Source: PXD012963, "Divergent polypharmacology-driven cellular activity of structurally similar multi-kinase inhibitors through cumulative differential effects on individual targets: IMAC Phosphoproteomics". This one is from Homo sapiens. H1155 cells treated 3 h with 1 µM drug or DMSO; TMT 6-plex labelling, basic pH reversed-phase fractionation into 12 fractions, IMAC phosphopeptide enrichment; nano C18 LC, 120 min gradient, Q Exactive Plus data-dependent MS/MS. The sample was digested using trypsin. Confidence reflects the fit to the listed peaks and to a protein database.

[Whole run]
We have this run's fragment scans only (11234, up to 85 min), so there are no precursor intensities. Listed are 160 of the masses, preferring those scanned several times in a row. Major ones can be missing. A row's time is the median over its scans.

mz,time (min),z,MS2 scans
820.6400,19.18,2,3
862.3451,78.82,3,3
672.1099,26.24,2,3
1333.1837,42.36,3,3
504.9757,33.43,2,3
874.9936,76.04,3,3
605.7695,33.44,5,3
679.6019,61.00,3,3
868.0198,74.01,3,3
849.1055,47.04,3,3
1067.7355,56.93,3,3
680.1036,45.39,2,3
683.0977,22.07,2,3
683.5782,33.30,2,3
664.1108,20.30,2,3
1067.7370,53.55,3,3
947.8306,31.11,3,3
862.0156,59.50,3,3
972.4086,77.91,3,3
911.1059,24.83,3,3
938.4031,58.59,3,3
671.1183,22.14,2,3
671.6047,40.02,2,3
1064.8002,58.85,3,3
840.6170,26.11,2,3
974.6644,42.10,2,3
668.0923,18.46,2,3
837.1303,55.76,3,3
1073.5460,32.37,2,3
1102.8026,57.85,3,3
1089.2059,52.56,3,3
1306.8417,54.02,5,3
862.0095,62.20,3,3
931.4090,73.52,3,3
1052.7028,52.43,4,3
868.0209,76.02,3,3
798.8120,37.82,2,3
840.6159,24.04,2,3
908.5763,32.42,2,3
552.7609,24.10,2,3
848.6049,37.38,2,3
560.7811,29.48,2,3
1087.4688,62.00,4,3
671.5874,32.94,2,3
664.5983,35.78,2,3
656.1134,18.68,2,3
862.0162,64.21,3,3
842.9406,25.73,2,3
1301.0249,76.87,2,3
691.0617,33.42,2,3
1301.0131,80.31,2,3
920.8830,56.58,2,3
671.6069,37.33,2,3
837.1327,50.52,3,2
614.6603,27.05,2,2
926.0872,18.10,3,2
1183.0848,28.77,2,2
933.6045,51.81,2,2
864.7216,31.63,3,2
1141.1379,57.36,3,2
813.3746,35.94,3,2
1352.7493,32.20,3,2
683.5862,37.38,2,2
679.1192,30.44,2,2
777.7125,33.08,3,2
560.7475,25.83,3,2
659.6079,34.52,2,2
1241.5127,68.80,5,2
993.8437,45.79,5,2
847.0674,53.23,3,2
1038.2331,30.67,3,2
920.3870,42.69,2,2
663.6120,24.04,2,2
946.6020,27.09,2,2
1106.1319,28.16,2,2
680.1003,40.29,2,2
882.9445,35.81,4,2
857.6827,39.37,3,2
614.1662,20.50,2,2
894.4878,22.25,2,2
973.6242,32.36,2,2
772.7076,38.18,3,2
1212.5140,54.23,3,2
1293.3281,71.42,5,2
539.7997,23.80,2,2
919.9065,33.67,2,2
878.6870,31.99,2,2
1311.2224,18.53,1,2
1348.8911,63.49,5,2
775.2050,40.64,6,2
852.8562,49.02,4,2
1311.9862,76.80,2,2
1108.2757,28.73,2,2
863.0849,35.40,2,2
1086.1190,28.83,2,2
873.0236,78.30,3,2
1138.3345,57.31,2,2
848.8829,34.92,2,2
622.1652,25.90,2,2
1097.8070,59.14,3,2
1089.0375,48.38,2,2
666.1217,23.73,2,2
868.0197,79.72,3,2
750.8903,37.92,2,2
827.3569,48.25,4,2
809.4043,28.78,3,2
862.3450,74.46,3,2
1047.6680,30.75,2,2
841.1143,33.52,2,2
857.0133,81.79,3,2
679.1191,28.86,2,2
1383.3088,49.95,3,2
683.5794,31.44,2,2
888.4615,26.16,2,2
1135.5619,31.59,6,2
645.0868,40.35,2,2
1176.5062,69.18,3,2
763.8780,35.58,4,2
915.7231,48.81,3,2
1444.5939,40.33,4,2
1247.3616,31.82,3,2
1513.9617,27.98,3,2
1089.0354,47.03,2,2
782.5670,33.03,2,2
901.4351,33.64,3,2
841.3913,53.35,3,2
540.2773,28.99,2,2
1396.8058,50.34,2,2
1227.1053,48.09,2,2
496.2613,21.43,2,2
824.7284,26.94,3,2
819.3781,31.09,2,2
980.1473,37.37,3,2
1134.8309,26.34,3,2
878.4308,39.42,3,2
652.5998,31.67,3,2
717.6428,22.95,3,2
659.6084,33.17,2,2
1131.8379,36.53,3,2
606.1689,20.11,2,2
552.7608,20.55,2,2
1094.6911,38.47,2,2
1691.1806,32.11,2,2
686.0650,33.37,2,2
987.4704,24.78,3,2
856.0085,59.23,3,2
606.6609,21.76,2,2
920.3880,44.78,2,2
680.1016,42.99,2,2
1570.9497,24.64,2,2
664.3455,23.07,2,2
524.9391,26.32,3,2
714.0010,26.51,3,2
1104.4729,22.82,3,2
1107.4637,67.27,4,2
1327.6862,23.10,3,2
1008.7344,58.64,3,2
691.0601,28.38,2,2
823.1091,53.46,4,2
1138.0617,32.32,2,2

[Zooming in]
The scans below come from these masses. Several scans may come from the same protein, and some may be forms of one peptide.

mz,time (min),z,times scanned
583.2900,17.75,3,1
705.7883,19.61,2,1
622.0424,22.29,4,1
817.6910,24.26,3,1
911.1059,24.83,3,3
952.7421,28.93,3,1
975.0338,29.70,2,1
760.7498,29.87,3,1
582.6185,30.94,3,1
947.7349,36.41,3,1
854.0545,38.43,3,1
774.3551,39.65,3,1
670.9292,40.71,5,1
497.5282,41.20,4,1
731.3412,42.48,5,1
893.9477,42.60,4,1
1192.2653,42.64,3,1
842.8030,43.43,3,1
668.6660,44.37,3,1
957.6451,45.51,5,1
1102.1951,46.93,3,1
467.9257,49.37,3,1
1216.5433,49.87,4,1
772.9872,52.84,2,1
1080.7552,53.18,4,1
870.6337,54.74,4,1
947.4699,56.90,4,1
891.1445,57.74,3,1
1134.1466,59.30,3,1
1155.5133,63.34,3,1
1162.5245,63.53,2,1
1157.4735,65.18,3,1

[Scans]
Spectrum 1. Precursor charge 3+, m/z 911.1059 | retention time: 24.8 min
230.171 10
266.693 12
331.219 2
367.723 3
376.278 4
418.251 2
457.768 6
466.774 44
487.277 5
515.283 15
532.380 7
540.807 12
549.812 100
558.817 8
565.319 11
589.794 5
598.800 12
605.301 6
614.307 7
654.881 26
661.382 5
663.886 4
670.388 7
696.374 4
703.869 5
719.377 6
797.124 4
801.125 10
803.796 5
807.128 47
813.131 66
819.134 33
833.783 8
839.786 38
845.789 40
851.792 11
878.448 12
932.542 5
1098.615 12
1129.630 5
Potential peptides:
- [TMT6plex]-TSS[Phospho]K[TMT6plex]ESS[Phospho]PIPS[Phospho]PTSDRK[TMT6plex], probability 55%
- [TMT6plex]-TS[Phospho]SK[TMT6plex]ESS[Phospho]PIPS[Phospho]PTSDRK[TMT6plex], probability 15%
- [TMT6plex]-TSSK[TMT6plex]ES[Phospho]S[Phospho]PIPS[Phospho]PTSDRK[TMT6plex], probability 10%
- [TMT6plex]-TSS[Phospho]K[TMT6plex]ES[Phospho]SPIPS[Phospho]PTSDRK[TMT6plex], probability 5%
The fragments leave the site open.
Protein: Spectrin beta chain, non-erythrocytic 1 (SPTBN1, Q01082)
Peak identities, assuming the first: 230.17 is whole tag, 266.69 is y2(2+), 331.22 is b1, 367.72 is y4(2+), 376.28 is y1, 418.25 is b2, 457.77 is y6-H2O(2+), 466.77 is y6(2+), 487.28 is b3-H3PO4, 532.38 is y2, 549.81 is y8-H3PO4(2+), 589.79 is y8-H2O(2+), 598.80 is y8(2+), 614.31 is b7-H3PO4(2+), 654.88 is y10-H3PO4(2+), 703.87 is y10(2+), 719.38 is b9-H3PO4(2+), 878.45 is p-H3PO4(3+), 932.54 is y6, 1098.62 is y8-H3PO4

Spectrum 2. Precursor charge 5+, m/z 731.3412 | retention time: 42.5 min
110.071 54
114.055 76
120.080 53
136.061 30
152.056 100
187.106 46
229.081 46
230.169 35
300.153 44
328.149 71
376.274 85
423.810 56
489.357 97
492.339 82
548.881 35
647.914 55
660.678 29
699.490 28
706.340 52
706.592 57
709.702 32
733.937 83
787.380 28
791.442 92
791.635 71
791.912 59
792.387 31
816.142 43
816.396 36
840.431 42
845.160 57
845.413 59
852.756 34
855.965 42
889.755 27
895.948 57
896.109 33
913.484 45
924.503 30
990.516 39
Potential peptides:
- [Acetyl]-ADVLDLHEAGGEDFAM[Oxidation]DEDGDES[Phospho]IHK[TMT6plex]LK[TMT6plex], probability 90%
Protein: RNA-binding protein 8A (RBM8A, Q9Y5S9)
Peak identities: 110.07 is Imm-H, 114.06 is b1, 120.08 is Imm-F, 229.08 is b2, 230.17 is whole tag, 300.15 is a3, 328.15 is b3, 376.27 is y1, 423.81 is y3(2+), 489.36 is y2, 492.34 is y4(2+), 548.88 is y5(2+), 647.91 is y7-H3PO4(2+), 733.94 is y9-H3PO4(2+), 791.44 is y10-H3PO4(2+), 840.43 is y10(2+), 855.97 is y11-H3PO4(2+), 895.95 is y11-H2O(2+), 913.48 is y12-H3PO4(2+)

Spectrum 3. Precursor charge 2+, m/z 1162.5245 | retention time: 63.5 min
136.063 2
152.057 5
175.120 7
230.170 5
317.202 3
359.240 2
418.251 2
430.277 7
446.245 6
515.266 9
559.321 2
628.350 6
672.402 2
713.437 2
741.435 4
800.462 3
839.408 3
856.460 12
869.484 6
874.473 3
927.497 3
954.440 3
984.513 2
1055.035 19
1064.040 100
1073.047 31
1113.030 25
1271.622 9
Potential peptides:
- [TMT6plex]-SES[Phospho]LIDASEDS[Phospho]QLEAAIR picked at isotope +1, probability 98%
Protein: UBX domain-containing protein 7 (UBXN7, O94888)
Peak identities: 175.12 is y1, 230.17 is whole tag, 317.20 is b1, 359.24 is y3, 418.25 is a2, 430.28 is y4, 446.25 is b2, 515.27 is b3-H3PO4, 559.32 is y5, 628.35 is b4-H3PO4, 672.40 is y6, 741.44 is b5-H3PO4, 800.46 is y7, 839.41 is b5, 856.46 is b6-H3PO4, 869.48 is y8-H3PO4, 927.50 is b7-H3PO4, 954.44 is b6, 984.51 is y9-H3PO4, 1113.03 is p-H3PO4(2+), 1271.62 is y12-H3PO4

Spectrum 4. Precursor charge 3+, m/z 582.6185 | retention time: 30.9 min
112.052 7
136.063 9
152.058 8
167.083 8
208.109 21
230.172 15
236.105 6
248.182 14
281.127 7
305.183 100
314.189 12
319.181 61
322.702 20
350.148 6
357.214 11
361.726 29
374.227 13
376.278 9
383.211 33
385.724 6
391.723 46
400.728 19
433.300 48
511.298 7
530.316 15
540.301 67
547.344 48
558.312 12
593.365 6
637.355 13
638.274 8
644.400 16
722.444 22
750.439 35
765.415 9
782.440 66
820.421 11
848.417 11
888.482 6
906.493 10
Potential peptides:
- [TMT6plex]-SGPS[Phospho]PLSS[Phospho]PNGK[TMT6plex], probability 95%
Protein: Ankyrin repeat domain-containing protein 17 (ANKRD17, O75179)
Peak identities: 230.17 is whole tag, 314.19 is y4-NH3(2+), 322.70 is y4(2+), 357.21 is y5-H3PO4(2+), 374.23 is b2, 376.28 is y1, 400.73 is y6-H3PO4(2+), 433.30 is y2, 530.32 is y3-NH3, 540.30 is b4-H3PO4, 547.34 is y3, 637.36 is b5-H3PO4, 638.27 is b4, 644.40 is y4, 750.44 is b6-H3PO4, 820.42 is a6, 848.42 is b6

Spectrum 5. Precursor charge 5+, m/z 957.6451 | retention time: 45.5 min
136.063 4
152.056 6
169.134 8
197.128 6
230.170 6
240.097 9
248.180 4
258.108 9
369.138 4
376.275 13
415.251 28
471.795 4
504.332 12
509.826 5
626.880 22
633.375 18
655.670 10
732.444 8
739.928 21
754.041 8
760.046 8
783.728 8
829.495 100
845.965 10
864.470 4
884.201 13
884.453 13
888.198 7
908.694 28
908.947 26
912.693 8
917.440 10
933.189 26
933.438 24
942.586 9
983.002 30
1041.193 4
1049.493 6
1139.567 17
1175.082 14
Potential peptides:
- [TMT6plex]-LK[TMT6plex]NGFPHPEPDC[Carbamidomethyl]NPSEAASEES[Phospho]NS[Phospho]EIEQEIPVEQK[TMT6plex] picked at isotope +1, probability 25%
- [TMT6plex]-LK[TMT6plex]NGFPHPEPDC[Carbamidomethyl]NPSEAAS[Phospho]EESNS[Phospho]EIEQEIPVEQK[TMT6plex] picked at isotope +1, probability 20%
- [TMT6plex]-LK[TMT6plex]NGFPHPEPDC[Carbamidomethyl]NPSEAAS[Phospho]EES[Phospho]NSEIEQEIPVEQK[TMT6plex] picked at isotope +1, probability 20%
- [TMT6plex]-LK[TMT6plex]NGFPHPEPDC[Carbamidomethyl]NPSEAAS[Phospho]EES[Phospho]N[Deamidated]SEIEQEIPVEQK[TMT6plex], probability 10%
Protein: Nucleolar RNA helicase 2 (DDX21, Q9NR30), if the peptide is right
Peak identities, assuming the first: 169.13 is internal PV-CO, 197.13 is internal PV, 230.17 is whole tag, 240.10 is internal EQ-H2O, 258.11 is internal EQ, 376.28 is y1, 415.25 is y5(2+), 471.80 is y6(2+), 504.33 is y2, 509.83 is b5(2+), 626.88 is b7(2+), 633.38 is y3, 655.67 is b13(3+), 732.44 is y4, 739.93 is b9(2+), 760.05 is b16(3+), 783.73 is b17(3+), 829.50 is y5, 845.97 is b11(2+), 917.44 is y13-H2O(2+), 942.59 is y6, 983.00 is b13(2+), 1139.57 is b16(2+), 1175.08 is b17(2+)

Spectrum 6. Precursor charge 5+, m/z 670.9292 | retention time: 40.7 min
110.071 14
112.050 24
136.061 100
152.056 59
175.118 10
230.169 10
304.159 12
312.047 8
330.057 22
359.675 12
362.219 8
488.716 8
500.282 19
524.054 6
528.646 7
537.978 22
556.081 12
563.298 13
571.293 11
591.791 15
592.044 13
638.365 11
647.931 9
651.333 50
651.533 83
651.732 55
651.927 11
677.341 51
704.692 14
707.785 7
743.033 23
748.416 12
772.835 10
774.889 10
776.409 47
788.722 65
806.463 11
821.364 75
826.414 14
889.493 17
Potential peptides:
- [TMT6plex]-GFENVIHDK[TMT6plex]LPLQES[Phospho]EEEEREER, probability 99%
Protein: Nuclear autoantigen Sp-100 (SP100, P23497)
Peak identities: 110.07 is Imm-H, 175.12 is y1, 230.17 is whole tag, 304.16 is y2, 359.68 is y5(2+), 488.72 is y7(2+), 500.28 is b9(3+), 537.98 is b10(3+), 563.30 is b3, 571.29 is b8(2+), 651.33 is p-H3PO4(5+), 651.53 is p-H3PO4(5+) isotope, 651.73 is p-H3PO4(5+) 2nd isotope, 651.93 is p-H3PO4(5+) 3rd isotope, 677.34 is b4, 748.42 is a5, 772.84 is y12-H3PO4(2+), 776.41 is b5, 806.46 is b10(2+), 821.36 is y13-H3PO4(2+), 889.49 is b6

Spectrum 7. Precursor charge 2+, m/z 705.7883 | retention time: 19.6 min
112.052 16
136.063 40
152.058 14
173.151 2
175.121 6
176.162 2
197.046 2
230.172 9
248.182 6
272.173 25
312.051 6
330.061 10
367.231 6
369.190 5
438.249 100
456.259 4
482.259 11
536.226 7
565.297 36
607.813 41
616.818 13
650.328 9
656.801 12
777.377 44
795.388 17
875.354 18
Potential peptides:
- [TMT6plex]-HDT[Phospho]PDPS[Phospho]PR, probability 99%
Protein: BUD13 homolog (BUD13, Q9BRD0)
Peak identities: 175.12 is y1, 230.17 is whole tag, 272.17 is y2, 367.23 is b1, 438.25 is y4-H3PO4, 482.26 is b2, 536.23 is y4, 565.30 is b3-H3PO4, 650.33 is y6-H3PO4, 656.80 is p-H3PO4(2+), 777.38 is b5-H3PO4, 875.35 is b5

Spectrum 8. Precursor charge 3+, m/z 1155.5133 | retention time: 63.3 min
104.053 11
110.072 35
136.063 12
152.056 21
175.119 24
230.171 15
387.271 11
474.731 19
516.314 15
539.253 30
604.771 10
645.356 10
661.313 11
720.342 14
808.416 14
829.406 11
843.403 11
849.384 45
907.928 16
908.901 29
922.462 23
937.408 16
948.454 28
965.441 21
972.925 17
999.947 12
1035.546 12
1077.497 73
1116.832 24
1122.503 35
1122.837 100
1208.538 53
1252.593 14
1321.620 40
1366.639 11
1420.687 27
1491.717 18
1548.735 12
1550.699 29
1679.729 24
Potential peptides:
- [TMT6plex]-MTEEEVEMLVAGHEDS[Phospho]NGC[Carbamidomethyl]INYEELVR picked at isotope +2, probability 99%
Protein: Isoform Smooth muscle of Myosin light polypeptide 6 (MYL6, P60660-2)
Peak identities: 104.05 is Imm-M, 110.07 is Imm-H, 175.12 is y1, 230.17 is whole tag, 387.27 is y3, 516.31 is y4, 645.36 is y5, 720.34 is b4, 808.42 is y6, 843.40 is b13(2+), 849.38 is b5, 907.93 is b14(2+), 908.90 is y15-H3PO4(2+), 922.46 is y7, 937.41 is y16-H3PO4(2+), 948.45 is b6, 965.44 is b15(2+), 972.93 is y17-H3PO4(2+), 999.95 is b16-H3PO4(2+), 1035.55 is y8, 1077.50 is b7, 1208.54 is b8, 1252.59 is y10, 1321.62 is b9, 1366.64 is y11, 1420.69 is b10, 1491.72 is b11, 1548.74 is b12, 1550.70 is y13-H3PO4, 1679.73 is y14-H3PO4

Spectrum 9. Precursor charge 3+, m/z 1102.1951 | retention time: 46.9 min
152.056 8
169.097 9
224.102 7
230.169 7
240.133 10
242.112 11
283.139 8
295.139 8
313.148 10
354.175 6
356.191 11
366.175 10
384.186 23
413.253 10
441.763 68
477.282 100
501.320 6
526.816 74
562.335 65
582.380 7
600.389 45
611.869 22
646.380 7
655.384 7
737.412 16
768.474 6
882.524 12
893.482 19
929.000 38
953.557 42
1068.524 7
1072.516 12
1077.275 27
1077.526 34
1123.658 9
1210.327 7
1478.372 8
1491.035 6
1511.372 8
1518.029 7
Potential peptides: no reliable match

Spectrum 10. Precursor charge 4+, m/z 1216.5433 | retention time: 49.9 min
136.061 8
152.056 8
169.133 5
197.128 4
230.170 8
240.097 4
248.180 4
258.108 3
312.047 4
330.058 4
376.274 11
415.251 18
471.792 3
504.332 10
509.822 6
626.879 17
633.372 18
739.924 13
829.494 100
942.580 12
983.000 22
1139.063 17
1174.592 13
Potential peptides:
- [TMT6plex]-LK[TMT6plex]NGFPHPEPDC[Carbamidomethyl]NPS[Phospho]EAASEES[Phospho]NS[Phospho]EIEQEIPVEQK[TMT6plex], probability 20%
- [TMT6plex]-LK[TMT6plex]NGFPHPEPDC[Carbamidomethyl]NPS[Phospho]EAAS[Phospho]EESNS[Phospho]EIEQEIPVEQK[TMT6plex], probability 20%
- [TMT6plex]-LK[TMT6plex]NGFPHPEPDC[Carbamidomethyl]NPS[Phospho]EAAS[Phospho]EES[Phospho]NSEIEQEIPVEQK[TMT6plex], probability 20%
- [TMT6plex]-LK[TMT6plex]NGFPHPEPDC[Carbamidomethyl]NPSEAAS[Phospho]EES[Phospho]NS[Phospho]EIEQEIPVEQK[TMT6plex], probability 20%
The fragments leave the site open.
Protein: Nucleolar RNA helicase 2 (DDX21, Q9NR30)
Peak identities, assuming the first: 169.13 is internal PV-CO, 197.13 is internal PV, 230.17 is whole tag, 240.10 is internal EQ-H2O, 258.11 is internal EQ, 376.27 is y1, 415.25 is y5(2+), 471.79 is y6(2+), 504.33 is y2, 509.82 is b5(2+), 626.88 is b7(2+), 633.37 is y3, 739.92 is b9(2+), 829.49 is y5, 942.58 is y6, 983.00 is b13(2+)

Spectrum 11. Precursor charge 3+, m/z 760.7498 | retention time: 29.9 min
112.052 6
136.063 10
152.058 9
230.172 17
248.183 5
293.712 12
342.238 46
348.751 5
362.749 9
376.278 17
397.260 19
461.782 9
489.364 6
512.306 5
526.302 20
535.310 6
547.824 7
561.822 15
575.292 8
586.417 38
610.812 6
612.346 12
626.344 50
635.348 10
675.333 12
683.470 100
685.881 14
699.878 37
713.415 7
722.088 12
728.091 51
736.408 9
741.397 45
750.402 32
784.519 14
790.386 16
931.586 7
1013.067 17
Potential peptides:
- [TMT6plex]-K[TMT6plex]HS[Phospho]EEAEFTPPLK[TMT6plex], probability 99%
Protein: DNA-directed RNA polymerase I subunit RPA43 (POLR1F, Q3B726)
Peak identities: 230.17 is whole tag, 293.71 is y3(2+), 342.24 is y4(2+), 362.75 is b2(2+), 376.28 is y1, 397.26 is b3-H3PO4(2+), 461.78 is b4-H3PO4(2+), 489.36 is y2, 526.30 is b5-H3PO4(2+), 561.82 is b6-H3PO4(2+), 575.29 is b5(2+), 586.42 is y3, 610.81 is b6(2+), 626.34 is b7-H3PO4(2+), 675.33 is b7(2+), 683.47 is y4, 699.88 is b8-H3PO4(2+), 728.09 is p-H3PO4(3+), 750.40 is b9-H3PO4(2+), 784.52 is y5, 790.39 is b9-H2O(2+), 931.59 is y6

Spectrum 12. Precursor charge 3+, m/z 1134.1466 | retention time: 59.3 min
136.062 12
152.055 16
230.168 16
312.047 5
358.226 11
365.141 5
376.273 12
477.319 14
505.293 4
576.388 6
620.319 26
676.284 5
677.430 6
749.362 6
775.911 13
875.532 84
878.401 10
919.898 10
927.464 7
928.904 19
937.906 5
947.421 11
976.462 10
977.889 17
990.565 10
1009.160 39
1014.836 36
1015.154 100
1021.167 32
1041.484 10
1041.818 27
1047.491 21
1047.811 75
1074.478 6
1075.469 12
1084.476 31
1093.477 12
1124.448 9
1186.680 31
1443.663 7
Potential peptides:
- [TMT6plex]-QFDEES[Phospho]LES[Phospho]FS[Phospho]SM[Oxidation]PDPVDPTTVTK[TMT6plex], probability 35%
- [TMT6plex]-QFDEES[Phospho]LES[Phospho]FSS[Phospho]M[Oxidation]PDPVDPTTVTK[TMT6plex], probability 35%
- [TMT6plex]-QFDEES[Phospho]LESFS[Phospho]S[Phospho]M[Oxidation]PDPVDPTTVTK[TMT6plex], probability 20%
The fragments leave the site open.
Protein: Pericentriolar material 1 protein (PCM1, Q15154)
Peak identities, assuming the first: 230.17 is whole tag, 358.23 is b1, 376.27 is y1, 477.32 is y2, 505.29 is b2, 576.39 is y3, 620.32 is b3, 677.43 is y4, 749.36 is b4, 875.53 is y6, 878.40 is b5, 947.42 is b6-H3PO4, 990.57 is y7, 1186.68 is y9

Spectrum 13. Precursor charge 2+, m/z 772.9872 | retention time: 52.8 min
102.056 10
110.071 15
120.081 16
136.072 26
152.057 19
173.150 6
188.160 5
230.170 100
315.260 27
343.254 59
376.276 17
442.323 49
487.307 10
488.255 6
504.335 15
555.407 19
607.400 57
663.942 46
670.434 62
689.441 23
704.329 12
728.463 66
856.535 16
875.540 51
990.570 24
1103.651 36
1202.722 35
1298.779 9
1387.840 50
Potential peptides:
- [TMT6plex]-LVLDSVK[TMT6plex]LEA, probability 99%
Protein: Tubulin-specific chaperone A (TBCA, O75347)
Peak identities: 102.06 is Imm-E, 230.17 is whole tag, 315.26 is a1, 343.25 is b1, 442.32 is b2, 555.41 is b3, 607.40 is b7(2+), 663.94 is b8(2+), 670.43 is b4, 689.44 is y4, 728.46 is b9(2+), 856.54 is b6, 875.54 is y6, 990.57 is y7, 1103.65 is y8, 1202.72 is y9

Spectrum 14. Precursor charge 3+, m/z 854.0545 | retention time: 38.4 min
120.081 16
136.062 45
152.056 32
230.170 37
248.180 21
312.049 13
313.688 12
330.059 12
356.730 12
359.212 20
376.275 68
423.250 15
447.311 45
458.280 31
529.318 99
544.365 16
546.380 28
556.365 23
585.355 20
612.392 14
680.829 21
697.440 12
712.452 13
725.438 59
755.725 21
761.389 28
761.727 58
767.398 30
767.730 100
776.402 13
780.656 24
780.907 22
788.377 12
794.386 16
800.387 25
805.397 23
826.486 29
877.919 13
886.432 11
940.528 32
Potential peptides:
- [TMT6plex]-EVAPVTNFS[Phospho]DS[Phospho]DDTM[Oxidation]VAK[TMT6plex], probability 50%
- [TMT6plex]-EVAPVTNFSDS[Phospho]DDT[Phospho]M[Oxidation]VAK[TMT6plex], probability 25%
- [TMT6plex]-EVAPVTNFS[Phospho]DSDDT[Phospho]M[Oxidation]VAK[TMT6plex], probability 20%
The fragments leave the site open.
Protein: G patch domain-containing protein 2-like (GPATCH2L, Q9NWQ4)
Peak identities, assuming the first: 120.08 is Imm-F, 230.17 is whole tag, 359.21 is b1, 376.28 is y1, 447.31 is y2, 458.28 is b2, 529.32 is b3, 546.38 is y3, 697.44 is a5, 725.44 is b5, 826.49 is b6, 940.53 is b7

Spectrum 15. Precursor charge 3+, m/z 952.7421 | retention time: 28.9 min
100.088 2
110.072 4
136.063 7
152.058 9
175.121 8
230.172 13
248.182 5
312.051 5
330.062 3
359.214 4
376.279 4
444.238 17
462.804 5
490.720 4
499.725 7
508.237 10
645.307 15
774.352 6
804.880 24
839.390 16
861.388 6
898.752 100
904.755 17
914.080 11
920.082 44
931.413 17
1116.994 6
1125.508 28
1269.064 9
Potential peptides:
- [TMT6plex]-ENGDESHLPERDS[Phospho]LSEEDWM[Oxidation]R, probability 80%
- [TMT6plex]-ENGDESHLPERDSLS[Phospho]EEDWM[Oxidation]R, probability 10%
The fragments leave the site open.
Protein: Secretogranin-2 (SCG2, P13521)
Peak identities, assuming the first: 110.07 is Imm-H, 175.12 is y1, 230.17 is whole tag, 359.21 is b1, 444.24 is y3-CH4SO, 490.72 is b7-H2O(2+), 499.73 is b7(2+), 508.24 is y3, 645.31 is b4, 774.35 is b5, 804.88 is b12(2+), 839.39 is b13-H3PO4(2+), 861.39 is b6, 920.08 is p-H3PO4(3+), 931.41 is p-CH4SO(3+)

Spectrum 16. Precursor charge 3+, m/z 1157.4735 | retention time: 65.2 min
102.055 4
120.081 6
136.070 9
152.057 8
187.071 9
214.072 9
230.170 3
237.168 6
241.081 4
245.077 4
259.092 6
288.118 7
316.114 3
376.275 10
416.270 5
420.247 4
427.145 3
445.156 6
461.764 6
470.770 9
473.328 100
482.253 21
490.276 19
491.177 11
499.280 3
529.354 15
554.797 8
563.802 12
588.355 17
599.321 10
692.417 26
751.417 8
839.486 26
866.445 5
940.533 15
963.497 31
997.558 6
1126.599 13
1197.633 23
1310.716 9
Potential peptides:
- [TMT6plex]-HNQGDS[Phospho]DDDVEETHPMDGNDSDYDPK[TMT6plex], probability 30%
- [TMT6plex]-HNQGDSDDDVEETHPMDGNDS[Phospho]DYDPK[TMT6plex], probability 20%
- [TMT6plex]-HNQGDSDDDVEET[Phospho]HPMDGNDSDYDPK[TMT6plex], probability 5%
The fragments leave the site open.
Protein: REST corepressor 3 (RCOR3, Q9P2K3), if the peptide is right
Peak identities, assuming the first: 102.06 is Imm-E, 230.17 is whole tag, 237.17 is y2(2+), 376.28 is y1, 445.16 is internal DDDV, 473.33 is y2, 491.18 is internal DYDP, 588.36 is y3, 751.42 is y4, 866.45 is y5

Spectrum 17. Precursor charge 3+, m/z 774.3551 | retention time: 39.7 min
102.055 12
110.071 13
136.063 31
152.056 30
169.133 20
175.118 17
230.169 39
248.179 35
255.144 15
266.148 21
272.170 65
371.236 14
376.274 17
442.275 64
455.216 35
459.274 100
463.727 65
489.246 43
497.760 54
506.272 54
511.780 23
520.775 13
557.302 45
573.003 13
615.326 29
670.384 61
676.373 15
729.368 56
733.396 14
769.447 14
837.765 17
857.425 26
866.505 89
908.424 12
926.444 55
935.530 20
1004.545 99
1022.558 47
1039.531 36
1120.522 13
Potential peptides:
- [TMT6plex]-AGM[Oxidation]SS[Phospho]NQSISS[Phospho]PVLDAVPR, probability 45%
- [TMT6plex]-AGM[Oxidation]S[Phospho]SNQSISS[Phospho]PVLDAVPR, probability 35%
- [TMT6plex]-AGM[Oxidation]SSNQS[Phospho]ISS[Phospho]PVLDAVPR, probability 10%
The fragments leave the site open.
Protein: Serine/arginine repetitive matrix protein 2 (SRRM2, Q9UQ35)
Peak identities, assuming the first: 175.12 is y1, 230.17 is whole tag, 255.14 is y2-NH3, 272.17 is y2, 371.24 is y3, 442.28 is y4, 511.78 is y10-H3PO4(2+), 557.30 is y5, 670.38 is y6, 769.45 is y7, 866.51 is y8, 935.53 is y9-H3PO4, 1022.56 is y10-H3PO4, 1120.52 is y10

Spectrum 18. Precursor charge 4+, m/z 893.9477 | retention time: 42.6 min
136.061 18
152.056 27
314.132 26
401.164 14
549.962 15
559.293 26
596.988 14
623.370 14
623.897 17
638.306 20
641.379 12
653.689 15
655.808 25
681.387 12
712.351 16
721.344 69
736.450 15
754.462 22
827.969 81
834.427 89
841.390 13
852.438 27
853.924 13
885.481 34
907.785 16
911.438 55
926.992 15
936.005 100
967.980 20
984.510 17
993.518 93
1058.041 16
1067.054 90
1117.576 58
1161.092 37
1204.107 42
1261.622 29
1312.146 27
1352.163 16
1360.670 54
Potential peptides:
- [TMT6plex]-S[Phospho]LQTLPTDSSTFDTDTFC[Carbamidomethyl]PPRPK[TMT6plex]PVAR, probability 90%
Protein: Mitochondrial dynamics protein MIEF1 (MIEF1, Q9NQG6)
Peak identities: 314.13 is internal PTD, 401.16 is internal PTDS, 623.90 is y9(2+), 638.31 is b3, 641.38 is b4-H3PO4, 721.34 is b4-H2O, 754.46 is b5-H3PO4, 827.97 is y12(2+), 834.43 is b5-H2O, 852.44 is b5, 885.48 is y13(2+), 907.79 is y22(3+), 926.99 is y14-H2O(2+), 936.01 is y14(2+), 984.51 is y15-H2O(2+), 993.52 is y15(2+), 1058.04 is y16-H2O(2+), 1067.05 is y16(2+), 1117.58 is y17(2+), 1161.09 is y18(2+), 1352.16 is y22-H2O(2+)

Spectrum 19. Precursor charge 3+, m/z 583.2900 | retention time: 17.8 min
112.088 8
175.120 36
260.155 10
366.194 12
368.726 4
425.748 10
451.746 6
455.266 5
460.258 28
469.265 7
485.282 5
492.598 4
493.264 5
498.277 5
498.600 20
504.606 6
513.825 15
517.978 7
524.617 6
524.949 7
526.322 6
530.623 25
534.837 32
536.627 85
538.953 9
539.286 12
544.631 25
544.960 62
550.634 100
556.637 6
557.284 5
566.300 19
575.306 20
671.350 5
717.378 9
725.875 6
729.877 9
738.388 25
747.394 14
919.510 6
Potential peptides:
- [TMT6plex]-RVHNNS[Phospho]PDTSRR, probability 85%
Protein: BUD13 homolog (BUD13, Q9BRD0)
Peak identities: 112.09 is Imm-R-NH3, 175.12 is y1, 260.16 is y4(2+), 366.19 is y6(2+), 368.73 is b4(2+), 425.75 is b5(2+), 460.26 is b6-H3PO4(2+), 550.63 is p-H3PO4(3+), 566.30 is b8-H3PO4(2+), 738.39 is b11-H3PO4(2+), 919.51 is b6-H3PO4

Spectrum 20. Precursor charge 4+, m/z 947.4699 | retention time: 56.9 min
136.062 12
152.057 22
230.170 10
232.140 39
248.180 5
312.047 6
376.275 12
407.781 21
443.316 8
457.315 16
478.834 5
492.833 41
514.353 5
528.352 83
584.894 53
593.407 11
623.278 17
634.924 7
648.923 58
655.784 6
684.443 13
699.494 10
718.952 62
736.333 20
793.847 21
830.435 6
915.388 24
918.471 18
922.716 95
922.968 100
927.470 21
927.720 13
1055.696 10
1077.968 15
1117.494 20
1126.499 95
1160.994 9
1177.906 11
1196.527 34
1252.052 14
Potential peptides:
- [TMT6plex]-K[TMT6plex]VQVAALQAS[Phospho]PPLDQDDRAFEVMDEFDGR picked at isotope +1, probability 99%
Protein: Tight junction protein 2 (TJP2, Q9UDY2)
Peak identities: 230.17 is whole tag, 232.14 is y2, 407.78 is b3(2+), 457.32 is b4(2+), 492.83 is b5(2+), 528.35 is b6(2+), 584.89 is b7(2+), 623.28 is y5, 648.92 is b8(2+), 684.44 is b9(2+), 718.95 is b10-H3PO4(2+), 736.33 is y12(2+), 793.85 is y13(2+), 915.39 is y15(2+), 1055.70 is b6, 1077.97 is y18(2+), 1117.49 is y19-H2O(2+), 1126.50 is y19(2+), 1196.53 is y21-H3PO4(2+)

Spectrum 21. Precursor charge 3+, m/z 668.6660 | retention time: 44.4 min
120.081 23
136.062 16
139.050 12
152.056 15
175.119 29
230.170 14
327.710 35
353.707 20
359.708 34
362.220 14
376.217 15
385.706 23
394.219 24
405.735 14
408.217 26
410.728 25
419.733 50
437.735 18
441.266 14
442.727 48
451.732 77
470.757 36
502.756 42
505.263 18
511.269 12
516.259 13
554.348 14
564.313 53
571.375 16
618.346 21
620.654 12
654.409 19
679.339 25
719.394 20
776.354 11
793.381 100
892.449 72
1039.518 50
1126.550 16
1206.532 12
Potential peptides:
- [TMT6plex]-AM[Oxidation]GIMN[Deamidated]SFLNDIFER, probability 55%
- [TMT6plex]-AM[Oxidation]GIMNSFLNDIFER picked at isotope +1, probability 35%
The extra dalton could be deamidation or an isotope peak.
Protein: Putative histone H2B type 2-C (H2BC20P, Q6DN03) (or a close relative)
Peak identities, assuming the first: 120.08 is Imm-F, 175.12 is y1, 230.17 is whole tag, 441.27 is b3-CH4SO, 505.26 is b3, 554.35 is b4-CH4SO, 564.31 is y4, 618.35 is b4, 679.34 is y5, 776.35 is y6-NH3, 793.38 is y6

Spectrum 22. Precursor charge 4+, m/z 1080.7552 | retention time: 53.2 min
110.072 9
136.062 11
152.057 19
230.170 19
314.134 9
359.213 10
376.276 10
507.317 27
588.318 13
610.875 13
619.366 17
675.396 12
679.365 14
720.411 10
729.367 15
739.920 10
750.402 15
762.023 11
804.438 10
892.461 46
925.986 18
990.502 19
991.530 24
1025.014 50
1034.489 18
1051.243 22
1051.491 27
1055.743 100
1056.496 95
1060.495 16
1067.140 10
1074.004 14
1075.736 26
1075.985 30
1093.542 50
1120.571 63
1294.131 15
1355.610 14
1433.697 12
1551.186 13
Potential peptides:
- [TMT6plex]-EFITGDVEPTDAESEWHS[Phospho]ENEEEEK[TMT6plex]LAGDMK[TMT6plex] picked at isotope +1, probability 98%
Protein: Nucleosome assembly protein 1-like 4 (NAP1L4, Q99733)
Peak identities: 110.07 is Imm-H, 230.17 is whole tag, 314.13 is internal PTD, 359.21 is b1, 376.28 is y1, 507.32 is y2, 610.88 is y7(2+), 619.37 is b3, 675.40 is y8(2+), 679.37 is y4, 720.41 is b4, 739.92 is y9(2+), 750.40 is y5, 762.02 is y15(3+), 804.44 is y10(2+), 892.46 is b6, 925.99 is y12(2+), 990.50 is y13(2+), 991.53 is b7, 1025.01 is y14-H3PO4(2+), 1067.14 is y23(3+), 1074.00 is y14(2+), 1093.54 is y15-H3PO4(2+), 1120.57 is b8, 1433.70 is b11

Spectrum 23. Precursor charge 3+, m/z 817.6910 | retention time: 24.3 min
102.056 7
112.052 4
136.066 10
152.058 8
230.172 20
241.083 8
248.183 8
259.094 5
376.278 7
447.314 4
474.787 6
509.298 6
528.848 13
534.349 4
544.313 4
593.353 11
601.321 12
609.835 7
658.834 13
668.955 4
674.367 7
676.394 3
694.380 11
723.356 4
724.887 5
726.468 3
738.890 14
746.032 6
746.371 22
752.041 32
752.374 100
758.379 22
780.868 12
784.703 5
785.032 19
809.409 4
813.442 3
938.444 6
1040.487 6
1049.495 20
Potential peptides:
- [TMT6plex]-EK[TMT6plex]TMS[Phospho]S[Phospho]DDEDC[Carbamidomethyl]SAK[TMT6plex] picked at isotope +1, probability 85%
Protein: Integrator complex subunit 10 (INTS10, Q9NVR2)
Peak identities: 102.06 is Imm-E, 230.17 is whole tag, 376.28 is y1, 447.31 is y2, 474.79 is b4(2+), 509.30 is b5-H3PO4(2+), 534.35 is y3, 694.38 is y4, 784.70 is p-H3PO4(3+), 785.03 is p-H3PO4(3+) isotope, 809.41 is y5, 938.44 is y6

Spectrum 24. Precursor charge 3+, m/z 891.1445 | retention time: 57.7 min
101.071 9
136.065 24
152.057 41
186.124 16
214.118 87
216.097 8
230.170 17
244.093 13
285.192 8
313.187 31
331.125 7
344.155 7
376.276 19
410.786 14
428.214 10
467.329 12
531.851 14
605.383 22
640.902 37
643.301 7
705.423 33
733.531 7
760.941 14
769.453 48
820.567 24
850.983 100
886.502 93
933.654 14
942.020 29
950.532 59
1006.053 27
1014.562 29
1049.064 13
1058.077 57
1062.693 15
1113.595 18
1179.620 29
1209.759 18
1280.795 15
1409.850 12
Potential peptides:
- [TMT6plex]-T[Phospho]LDQM[Oxidation]EPY[Phospho]LIELSK[TMT6plex]K[TMT6plex], probability 90%
Protein: Diphthine--ammonia ligase (DPH6, Q7L8W6)
Peak identities: 101.07 is Imm-Q, 230.17 is whole tag, 376.28 is y1, 410.79 is y3(2+), 467.33 is y4(2+), 531.85 is y5(2+), 733.53 is y2, 820.57 is y3, 933.65 is y4, 1062.69 is y5

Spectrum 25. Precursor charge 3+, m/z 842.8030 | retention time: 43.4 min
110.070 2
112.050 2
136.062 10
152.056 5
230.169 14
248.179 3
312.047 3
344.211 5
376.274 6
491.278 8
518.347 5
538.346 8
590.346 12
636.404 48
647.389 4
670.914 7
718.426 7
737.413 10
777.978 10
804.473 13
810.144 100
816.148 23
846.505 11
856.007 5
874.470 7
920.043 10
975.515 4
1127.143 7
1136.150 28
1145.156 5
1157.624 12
Potential peptides:
- [TMT6plex]-NFVFHTLS[Phospho]PVK[TMT6plex]AEAAK[TMT6plex], probability 99%
Protein: Claspin (CLSPN, Q9HAW4)
Peak identities: 110.07 is Imm-H, 230.17 is whole tag, 344.21 is b1, 376.27 is y1, 491.28 is b2, 518.35 is y3, 538.35 is y6(2+), 590.35 is b3, 636.40 is y8(2+), 647.39 is y4, 670.91 is y9-H3PO4(2+), 718.43 is y5, 737.41 is b4, 777.98 is y11-H3PO4(2+), 810.14 is p-H3PO4(3+), 846.51 is y12-H3PO4(2+), 856.01 is b11-H3PO4(2+), 874.47 is b5, 920.04 is y13-H3PO4(2+), 975.52 is b6, 1157.62 is b8-H3PO4

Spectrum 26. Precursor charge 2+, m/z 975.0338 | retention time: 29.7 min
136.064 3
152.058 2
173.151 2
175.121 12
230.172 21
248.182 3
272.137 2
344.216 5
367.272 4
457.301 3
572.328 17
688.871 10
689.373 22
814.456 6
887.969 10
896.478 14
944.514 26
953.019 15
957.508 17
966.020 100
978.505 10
Potential peptides: no confident match

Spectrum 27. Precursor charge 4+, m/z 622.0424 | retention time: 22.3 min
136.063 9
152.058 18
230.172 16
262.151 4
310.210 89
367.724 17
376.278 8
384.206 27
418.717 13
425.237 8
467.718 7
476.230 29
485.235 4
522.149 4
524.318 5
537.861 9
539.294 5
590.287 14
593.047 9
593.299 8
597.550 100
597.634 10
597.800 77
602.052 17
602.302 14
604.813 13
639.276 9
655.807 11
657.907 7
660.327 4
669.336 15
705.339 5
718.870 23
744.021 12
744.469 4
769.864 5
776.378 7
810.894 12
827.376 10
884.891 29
Potential peptides:
- [TMT6plex]-HREDS[Phospho]DVEMVEDDSRK[TMT6plex], probability 99%
Protein: DNA mismatch repair protein Mlh1 (MLH1, P40692)
Peak identities: 230.17 is whole tag, 310.21 is y3(2+), 367.72 is y4(2+), 376.28 is y1, 384.21 is b4(2+), 418.72 is b5-H3PO4(2+), 425.24 is y5(2+), 476.23 is b6-H3PO4(2+), 539.29 is y7(2+), 590.29 is b8-H3PO4(2+), 597.55 is p-H3PO4(4+), 597.80 is p-H3PO4(4+) isotope, 604.81 is y8(2+), 639.28 is b8(2+), 655.81 is b9-H3PO4(2+), 660.33 is y9-H2O(2+), 669.34 is y9(2+), 705.34 is b10-H3PO4(2+), 718.87 is y10(2+), 769.86 is b11-H3PO4(2+), 776.38 is y11(2+), 810.89 is y12-H3PO4(2+), 827.38 is b12-H3PO4(2+), 884.89 is b13-H3PO4(2+)

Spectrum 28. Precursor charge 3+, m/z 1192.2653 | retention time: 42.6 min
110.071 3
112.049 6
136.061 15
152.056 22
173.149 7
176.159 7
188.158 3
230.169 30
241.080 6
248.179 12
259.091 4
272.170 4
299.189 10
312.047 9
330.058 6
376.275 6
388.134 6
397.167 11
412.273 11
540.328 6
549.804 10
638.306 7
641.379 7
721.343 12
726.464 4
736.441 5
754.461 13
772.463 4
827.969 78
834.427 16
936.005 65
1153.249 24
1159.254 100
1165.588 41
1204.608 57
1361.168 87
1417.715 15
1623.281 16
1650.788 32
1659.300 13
Potential peptides:
- [TMT6plex]-S[Phospho]LQTLPTDSSTFDTDTFC[Carbamidomethyl]PPRPK[TMT6plex]PVAR picked at isotope +2, probability 90%
Protein: Mitochondrial dynamics protein MIEF1 (MIEF1, Q9NQG6)
Peak identities: 230.17 is whole tag, 397.17 is b1, 412.27 is b2-H3PO4, 540.33 is b3-H3PO4, 638.31 is b3, 641.38 is b4-H3PO4, 721.34 is b4-H2O, 754.46 is b5-H3PO4, 827.97 is y12(2+), 834.43 is b5-H2O, 936.01 is y14(2+), 1204.61 is y19(2+), 1361.17 is y22(2+), 1417.72 is y23(2+)

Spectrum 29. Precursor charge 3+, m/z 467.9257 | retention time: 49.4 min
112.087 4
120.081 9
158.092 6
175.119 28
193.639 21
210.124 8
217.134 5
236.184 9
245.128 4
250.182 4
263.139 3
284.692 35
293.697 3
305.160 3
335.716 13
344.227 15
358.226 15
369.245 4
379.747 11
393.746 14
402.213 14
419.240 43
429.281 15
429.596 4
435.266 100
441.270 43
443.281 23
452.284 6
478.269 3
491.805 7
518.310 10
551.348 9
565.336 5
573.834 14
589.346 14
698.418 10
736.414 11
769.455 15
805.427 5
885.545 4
Potential peptides:
- [TMT6plex]-RLS[Phospho]FAVPFR, probability 99%
Protein: DNA-dependent protein kinase catalytic subunit (PRKDC, P78527)
Peak identities: 112.09 is Imm-R-NH3, 120.08 is Imm-F, 158.09 is y1-NH3, 175.12 is y1, 193.64 is b1(2+), 210.12 is y3(2+), 217.13 is internal PF-CO, 245.13 is internal PF, 250.18 is b2(2+), 284.69 is b3-H3PO4(2+), 305.16 is y2-NH3, 358.23 is b4-H3PO4(2+), 393.75 is b5-H3PO4(2+), 402.21 is y3-NH3, 419.24 is y3, 435.27 is p-H3PO4(3+), 443.28 is b6-H3PO4(2+), 491.81 is b7-H3PO4(2+), 518.31 is y4, 565.34 is b8-H3PO4(2+), 589.35 is y5, 736.41 is y6, 885.55 is b6-H3PO4

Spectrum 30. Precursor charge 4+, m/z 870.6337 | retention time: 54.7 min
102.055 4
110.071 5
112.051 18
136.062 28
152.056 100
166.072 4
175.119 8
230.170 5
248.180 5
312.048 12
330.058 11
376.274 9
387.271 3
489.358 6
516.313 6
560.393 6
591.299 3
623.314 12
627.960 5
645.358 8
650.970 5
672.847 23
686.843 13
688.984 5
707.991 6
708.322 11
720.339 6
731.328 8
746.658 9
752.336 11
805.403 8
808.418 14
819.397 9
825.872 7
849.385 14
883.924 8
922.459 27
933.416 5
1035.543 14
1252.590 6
Potential peptides:
- [TMT6plex]-MTEEEVEM[Oxidation]LVAGHEDS[Phospho]NGC[Carbamidomethyl]INYEELVR picked at isotope +1, probability 55%
- [TMT6plex]-MTEEEVEM[Oxidation]LVAGHEDS[Phospho]N[Deamidated]GC[Carbamidomethyl]INYEELVR, probability 35%
The extra dalton could be deamidation or an isotope peak.
Protein: Isoform Smooth muscle of Myosin light polypeptide 6 (MYL6, P60660-2)
Peak identities, assuming the first: 102.06 is Imm-E, 110.07 is Imm-H, 175.12 is y1, 230.17 is whole tag, 387.27 is y3, 516.31 is y4, 591.30 is b3, 645.36 is y5, 720.34 is b4, 752.34 is y19(3+), 808.42 is y6, 849.39 is b5, 922.46 is y7, 1035.54 is y8, 1252.59 is y10

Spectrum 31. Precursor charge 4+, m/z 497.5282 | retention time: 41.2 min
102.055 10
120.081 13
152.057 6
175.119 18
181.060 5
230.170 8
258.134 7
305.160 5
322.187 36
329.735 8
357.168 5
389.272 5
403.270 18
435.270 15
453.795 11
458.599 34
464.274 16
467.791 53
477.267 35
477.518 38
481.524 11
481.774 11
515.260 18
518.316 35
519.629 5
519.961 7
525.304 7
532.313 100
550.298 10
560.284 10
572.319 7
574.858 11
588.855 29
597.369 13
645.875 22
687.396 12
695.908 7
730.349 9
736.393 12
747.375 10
Potential peptides:
- [TMT6plex]-AK[TMT6plex]FEELNM[Oxidation]DLFR, probability 99%
Protein: Endoplasmic reticulum chaperone BiP (HSPA5, P11021)
Peak identities: 102.06 is Imm-E, 120.08 is Imm-F, 175.12 is y1, 230.17 is whole tag, 305.16 is y2-NH3, 322.19 is y2, 329.74 is b2(2+), 403.27 is b3(2+), 435.27 is y3, 467.79 is b4(2+), 481.52 is p-CH4SO(4+), 481.77 is p-CH4SO(4+) isotope, 532.31 is b5(2+), 550.30 is y4, 588.86 is b6(2+), 645.88 is b7(2+), 747.38 is y6-CH4SO

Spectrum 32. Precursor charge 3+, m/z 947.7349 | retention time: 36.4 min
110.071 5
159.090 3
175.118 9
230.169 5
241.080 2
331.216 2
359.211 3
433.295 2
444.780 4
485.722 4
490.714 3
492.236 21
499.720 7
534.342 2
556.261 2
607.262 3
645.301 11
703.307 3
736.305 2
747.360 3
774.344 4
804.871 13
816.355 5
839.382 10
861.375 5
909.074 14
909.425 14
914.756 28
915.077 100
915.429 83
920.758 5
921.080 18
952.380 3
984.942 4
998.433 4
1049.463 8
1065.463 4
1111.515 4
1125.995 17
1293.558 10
Potential peptides:
- [TMT6plex]-ENGDESHLPERDS[Phospho]LSEEDWMR picked at isotope +1, probability 99%
Protein: Secretogranin-2 (SCG2, P13521)
Peak identities: 110.07 is Imm-H, 159.09 is Imm-W, 175.12 is y1, 230.17 is whole tag, 331.22 is a1, 359.21 is b1, 490.71 is b7-H2O(2+), 492.24 is y3, 499.72 is b7(2+), 556.26 is b8(2+), 607.26 is y4, 645.30 is b4, 703.31 is y11-H3PO4(2+), 736.31 is y5, 747.36 is b11(2+), 774.34 is b5, 804.87 is b12(2+), 816.36 is y13-H3PO4(2+), 839.38 is b13-H3PO4(2+), 861.38 is b6, 952.38 is y7, 984.94 is y16-H3PO4(2+), 998.43 is b7, 1049.46 is y17-H3PO4(2+), 1065.46 is y8, 1111.52 is b8, 1126.00 is b18-H3PO4(2+)

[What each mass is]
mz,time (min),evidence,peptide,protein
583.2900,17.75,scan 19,[TMT6plex]-RVHNNS[Phospho]PDTSRR,BUD13
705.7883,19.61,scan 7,[TMT6plex]-HDT[Phospho]PDPS[Phospho]PR,BUD13
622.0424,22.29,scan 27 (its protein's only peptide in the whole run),[TMT6plex]-HREDS[Phospho]DVEMVEDDSRK[TMT6plex],MLH1 (rests on one peptide)
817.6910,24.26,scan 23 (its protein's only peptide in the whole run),[TMT6plex]-EK[TMT6plex]TMS[Phospho]S[Phospho]DDEDC[Carbamidomethyl]SAK[TMT6plex] picked at isotope +1,INTS10 (rests on one peptide)
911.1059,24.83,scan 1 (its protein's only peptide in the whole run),[TMT6plex]-TSS[Phospho]K[TMT6plex]ESS[Phospho]PIPS[Phospho]PTSDRK[TMT6plex] (site uncertain),SPTBN1 (rests on one peptide)
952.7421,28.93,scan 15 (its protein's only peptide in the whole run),[TMT6plex]-ENGDESHLPERDS[Phospho]LSEEDWM[Oxidation]R (site uncertain),SCG2 (rests on one peptide)
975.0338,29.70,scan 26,unknown,-
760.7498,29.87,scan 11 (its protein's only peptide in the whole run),[TMT6plex]-K[TMT6plex]HS[Phospho]EEAEFTPPLK[TMT6plex],POLR1F (rests on one peptide)
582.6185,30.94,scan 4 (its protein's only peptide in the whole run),[TMT6plex]-SGPS[Phospho]PLSS[Phospho]PNGK[TMT6plex],ANKRD17 (rests on one peptide)
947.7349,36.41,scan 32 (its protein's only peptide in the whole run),[TMT6plex]-ENGDESHLPERDS[Phospho]LSEEDWMR picked at isotope +1,SCG2 (rests on one peptide)
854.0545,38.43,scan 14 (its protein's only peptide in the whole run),[TMT6plex]-EVAPVTNFS[Phospho]DS[Phospho]DDTM[Oxidation]VAK[TMT6plex] (site uncertain),GPATCH2L (rests on one peptide)
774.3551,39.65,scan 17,[TMT6plex]-AGM[Oxidation]SS[Phospho]NQSISS[Phospho]PVLDAVPR (site uncertain),SRRM2
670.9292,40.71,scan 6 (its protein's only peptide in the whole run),[TMT6plex]-GFENVIHDK[TMT6plex]LPLQES[Phospho]EEEEREER,SP100 (rests on one peptide)
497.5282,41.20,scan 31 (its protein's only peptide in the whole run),[TMT6plex]-AK[TMT6plex]FEELNM[Oxidation]DLFR,HSPA5 (rests on one peptide)
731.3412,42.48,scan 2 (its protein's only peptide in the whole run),[Acetyl]-ADVLDLHEAGGEDFAM[Oxidation]DEDGDES[Phospho]IHK[TMT6plex]LK[TMT6plex],RBM8A (rests on one peptide)
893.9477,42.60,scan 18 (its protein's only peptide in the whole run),[TMT6plex]-S[Phospho]LQTLPTDSSTFDTDTFC[Carbamidomethyl]PPRPK[TMT6plex]PVAR,MIEF1 (rests on one peptide)
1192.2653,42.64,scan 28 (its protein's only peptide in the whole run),[TMT6plex]-S[Phospho]LQTLPTDSSTFDTDTFC[Carbamidomethyl]PPRPK[TMT6plex]PVAR picked at isotope +2,MIEF1 (rests on one peptide)
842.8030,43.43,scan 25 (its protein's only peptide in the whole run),[TMT6plex]-NFVFHTLS[Phospho]PVK[TMT6plex]AEAAK[TMT6plex],CLSPN (rests on one peptide)
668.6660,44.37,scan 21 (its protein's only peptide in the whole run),[TMT6plex]-AM[Oxidation]GIMN[Deamidated]SFLNDIFER (uncertain),H2BC20P (or a close relative) (rests on one peptide)
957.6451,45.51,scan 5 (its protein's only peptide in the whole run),[TMT6plex]-LK[TMT6plex]NGFPHPEPDC[Carbamidomethyl]NPSEAASEES[Phospho]NS[Phospho]EIEQEIPVEQK[TMT6plex] picked at isotope +1 (only a guess),"DDX21, if the peptide is right (rests on one peptide)"
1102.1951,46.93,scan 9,unknown,-
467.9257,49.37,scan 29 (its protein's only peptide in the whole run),[TMT6plex]-RLS[Phospho]FAVPFR,PRKDC (rests on one peptide)
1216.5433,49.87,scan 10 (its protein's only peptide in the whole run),[TMT6plex]-LK[TMT6plex]NGFPHPEPDC[Carbamidomethyl]NPS[Phospho]EAASEES[Phospho]NS[Phospho]EIEQEIPVEQK[TMT6plex] (site uncertain),DDX21 (rests on one peptide)
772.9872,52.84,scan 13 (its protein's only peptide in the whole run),[TMT6plex]-LVLDSVK[TMT6plex]LEA,TBCA (rests on one peptide)
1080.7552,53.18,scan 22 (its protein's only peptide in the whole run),[TMT6plex]-EFITGDVEPTDAESEWHS[Phospho]ENEEEEK[TMT6plex]LAGDMK[TMT6plex] picked at isotope +1,NAP1L4 (rests on one peptide)
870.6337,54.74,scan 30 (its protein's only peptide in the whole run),[TMT6plex]-MTEEEVEM[Oxidation]LVAGHEDS[Phospho]NGC[Carbamidomethyl]INYEELVR picked at isotope +1 (uncertain),MYL6 (rests on one peptide)
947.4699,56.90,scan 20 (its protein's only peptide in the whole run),[TMT6plex]-K[TMT6plex]VQVAALQAS[Phospho]PPLDQDDRAFEVMDEFDGR picked at isotope +1,TJP2 (rests on one peptide)
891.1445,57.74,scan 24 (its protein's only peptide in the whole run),[TMT6plex]-T[Phospho]LDQM[Oxidation]EPY[Phospho]LIELSK[TMT6plex]K[TMT6plex],DPH6 (rests on one peptide)
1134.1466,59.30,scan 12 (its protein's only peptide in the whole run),[TMT6plex]-QFDEES[Phospho]LES[Phospho]FS[Phospho]SM[Oxidation]PDPVDPTTVTK[TMT6plex] (site uncertain),PCM1 (rests on one peptide)
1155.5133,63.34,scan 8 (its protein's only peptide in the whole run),[TMT6plex]-MTEEEVEMLVAGHEDS[Phospho]NGC[Carbamidomethyl]INYEELVR picked at isotope +2,MYL6 (rests on one peptide)
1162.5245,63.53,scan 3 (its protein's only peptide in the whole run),[TMT6plex]-SES[Phospho]LIDASEDS[Phospho]QLEAAIR picked at isotope +1,UBXN7 (rests on one peptide)
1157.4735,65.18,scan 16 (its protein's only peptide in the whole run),[TMT6plex]-HNQGDS[Phospho]DDDVEETHPMDGNDSDYDPK[TMT6plex] (only a guess),"RCOR3, if the peptide is right (rests on one peptide)"

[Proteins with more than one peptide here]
- Scans 7 and 19: 2 peptides of BUD13 homolog (BUD13, Q9BRD0). These scans cover residues 145-153 and 243-254 of its 619 residues.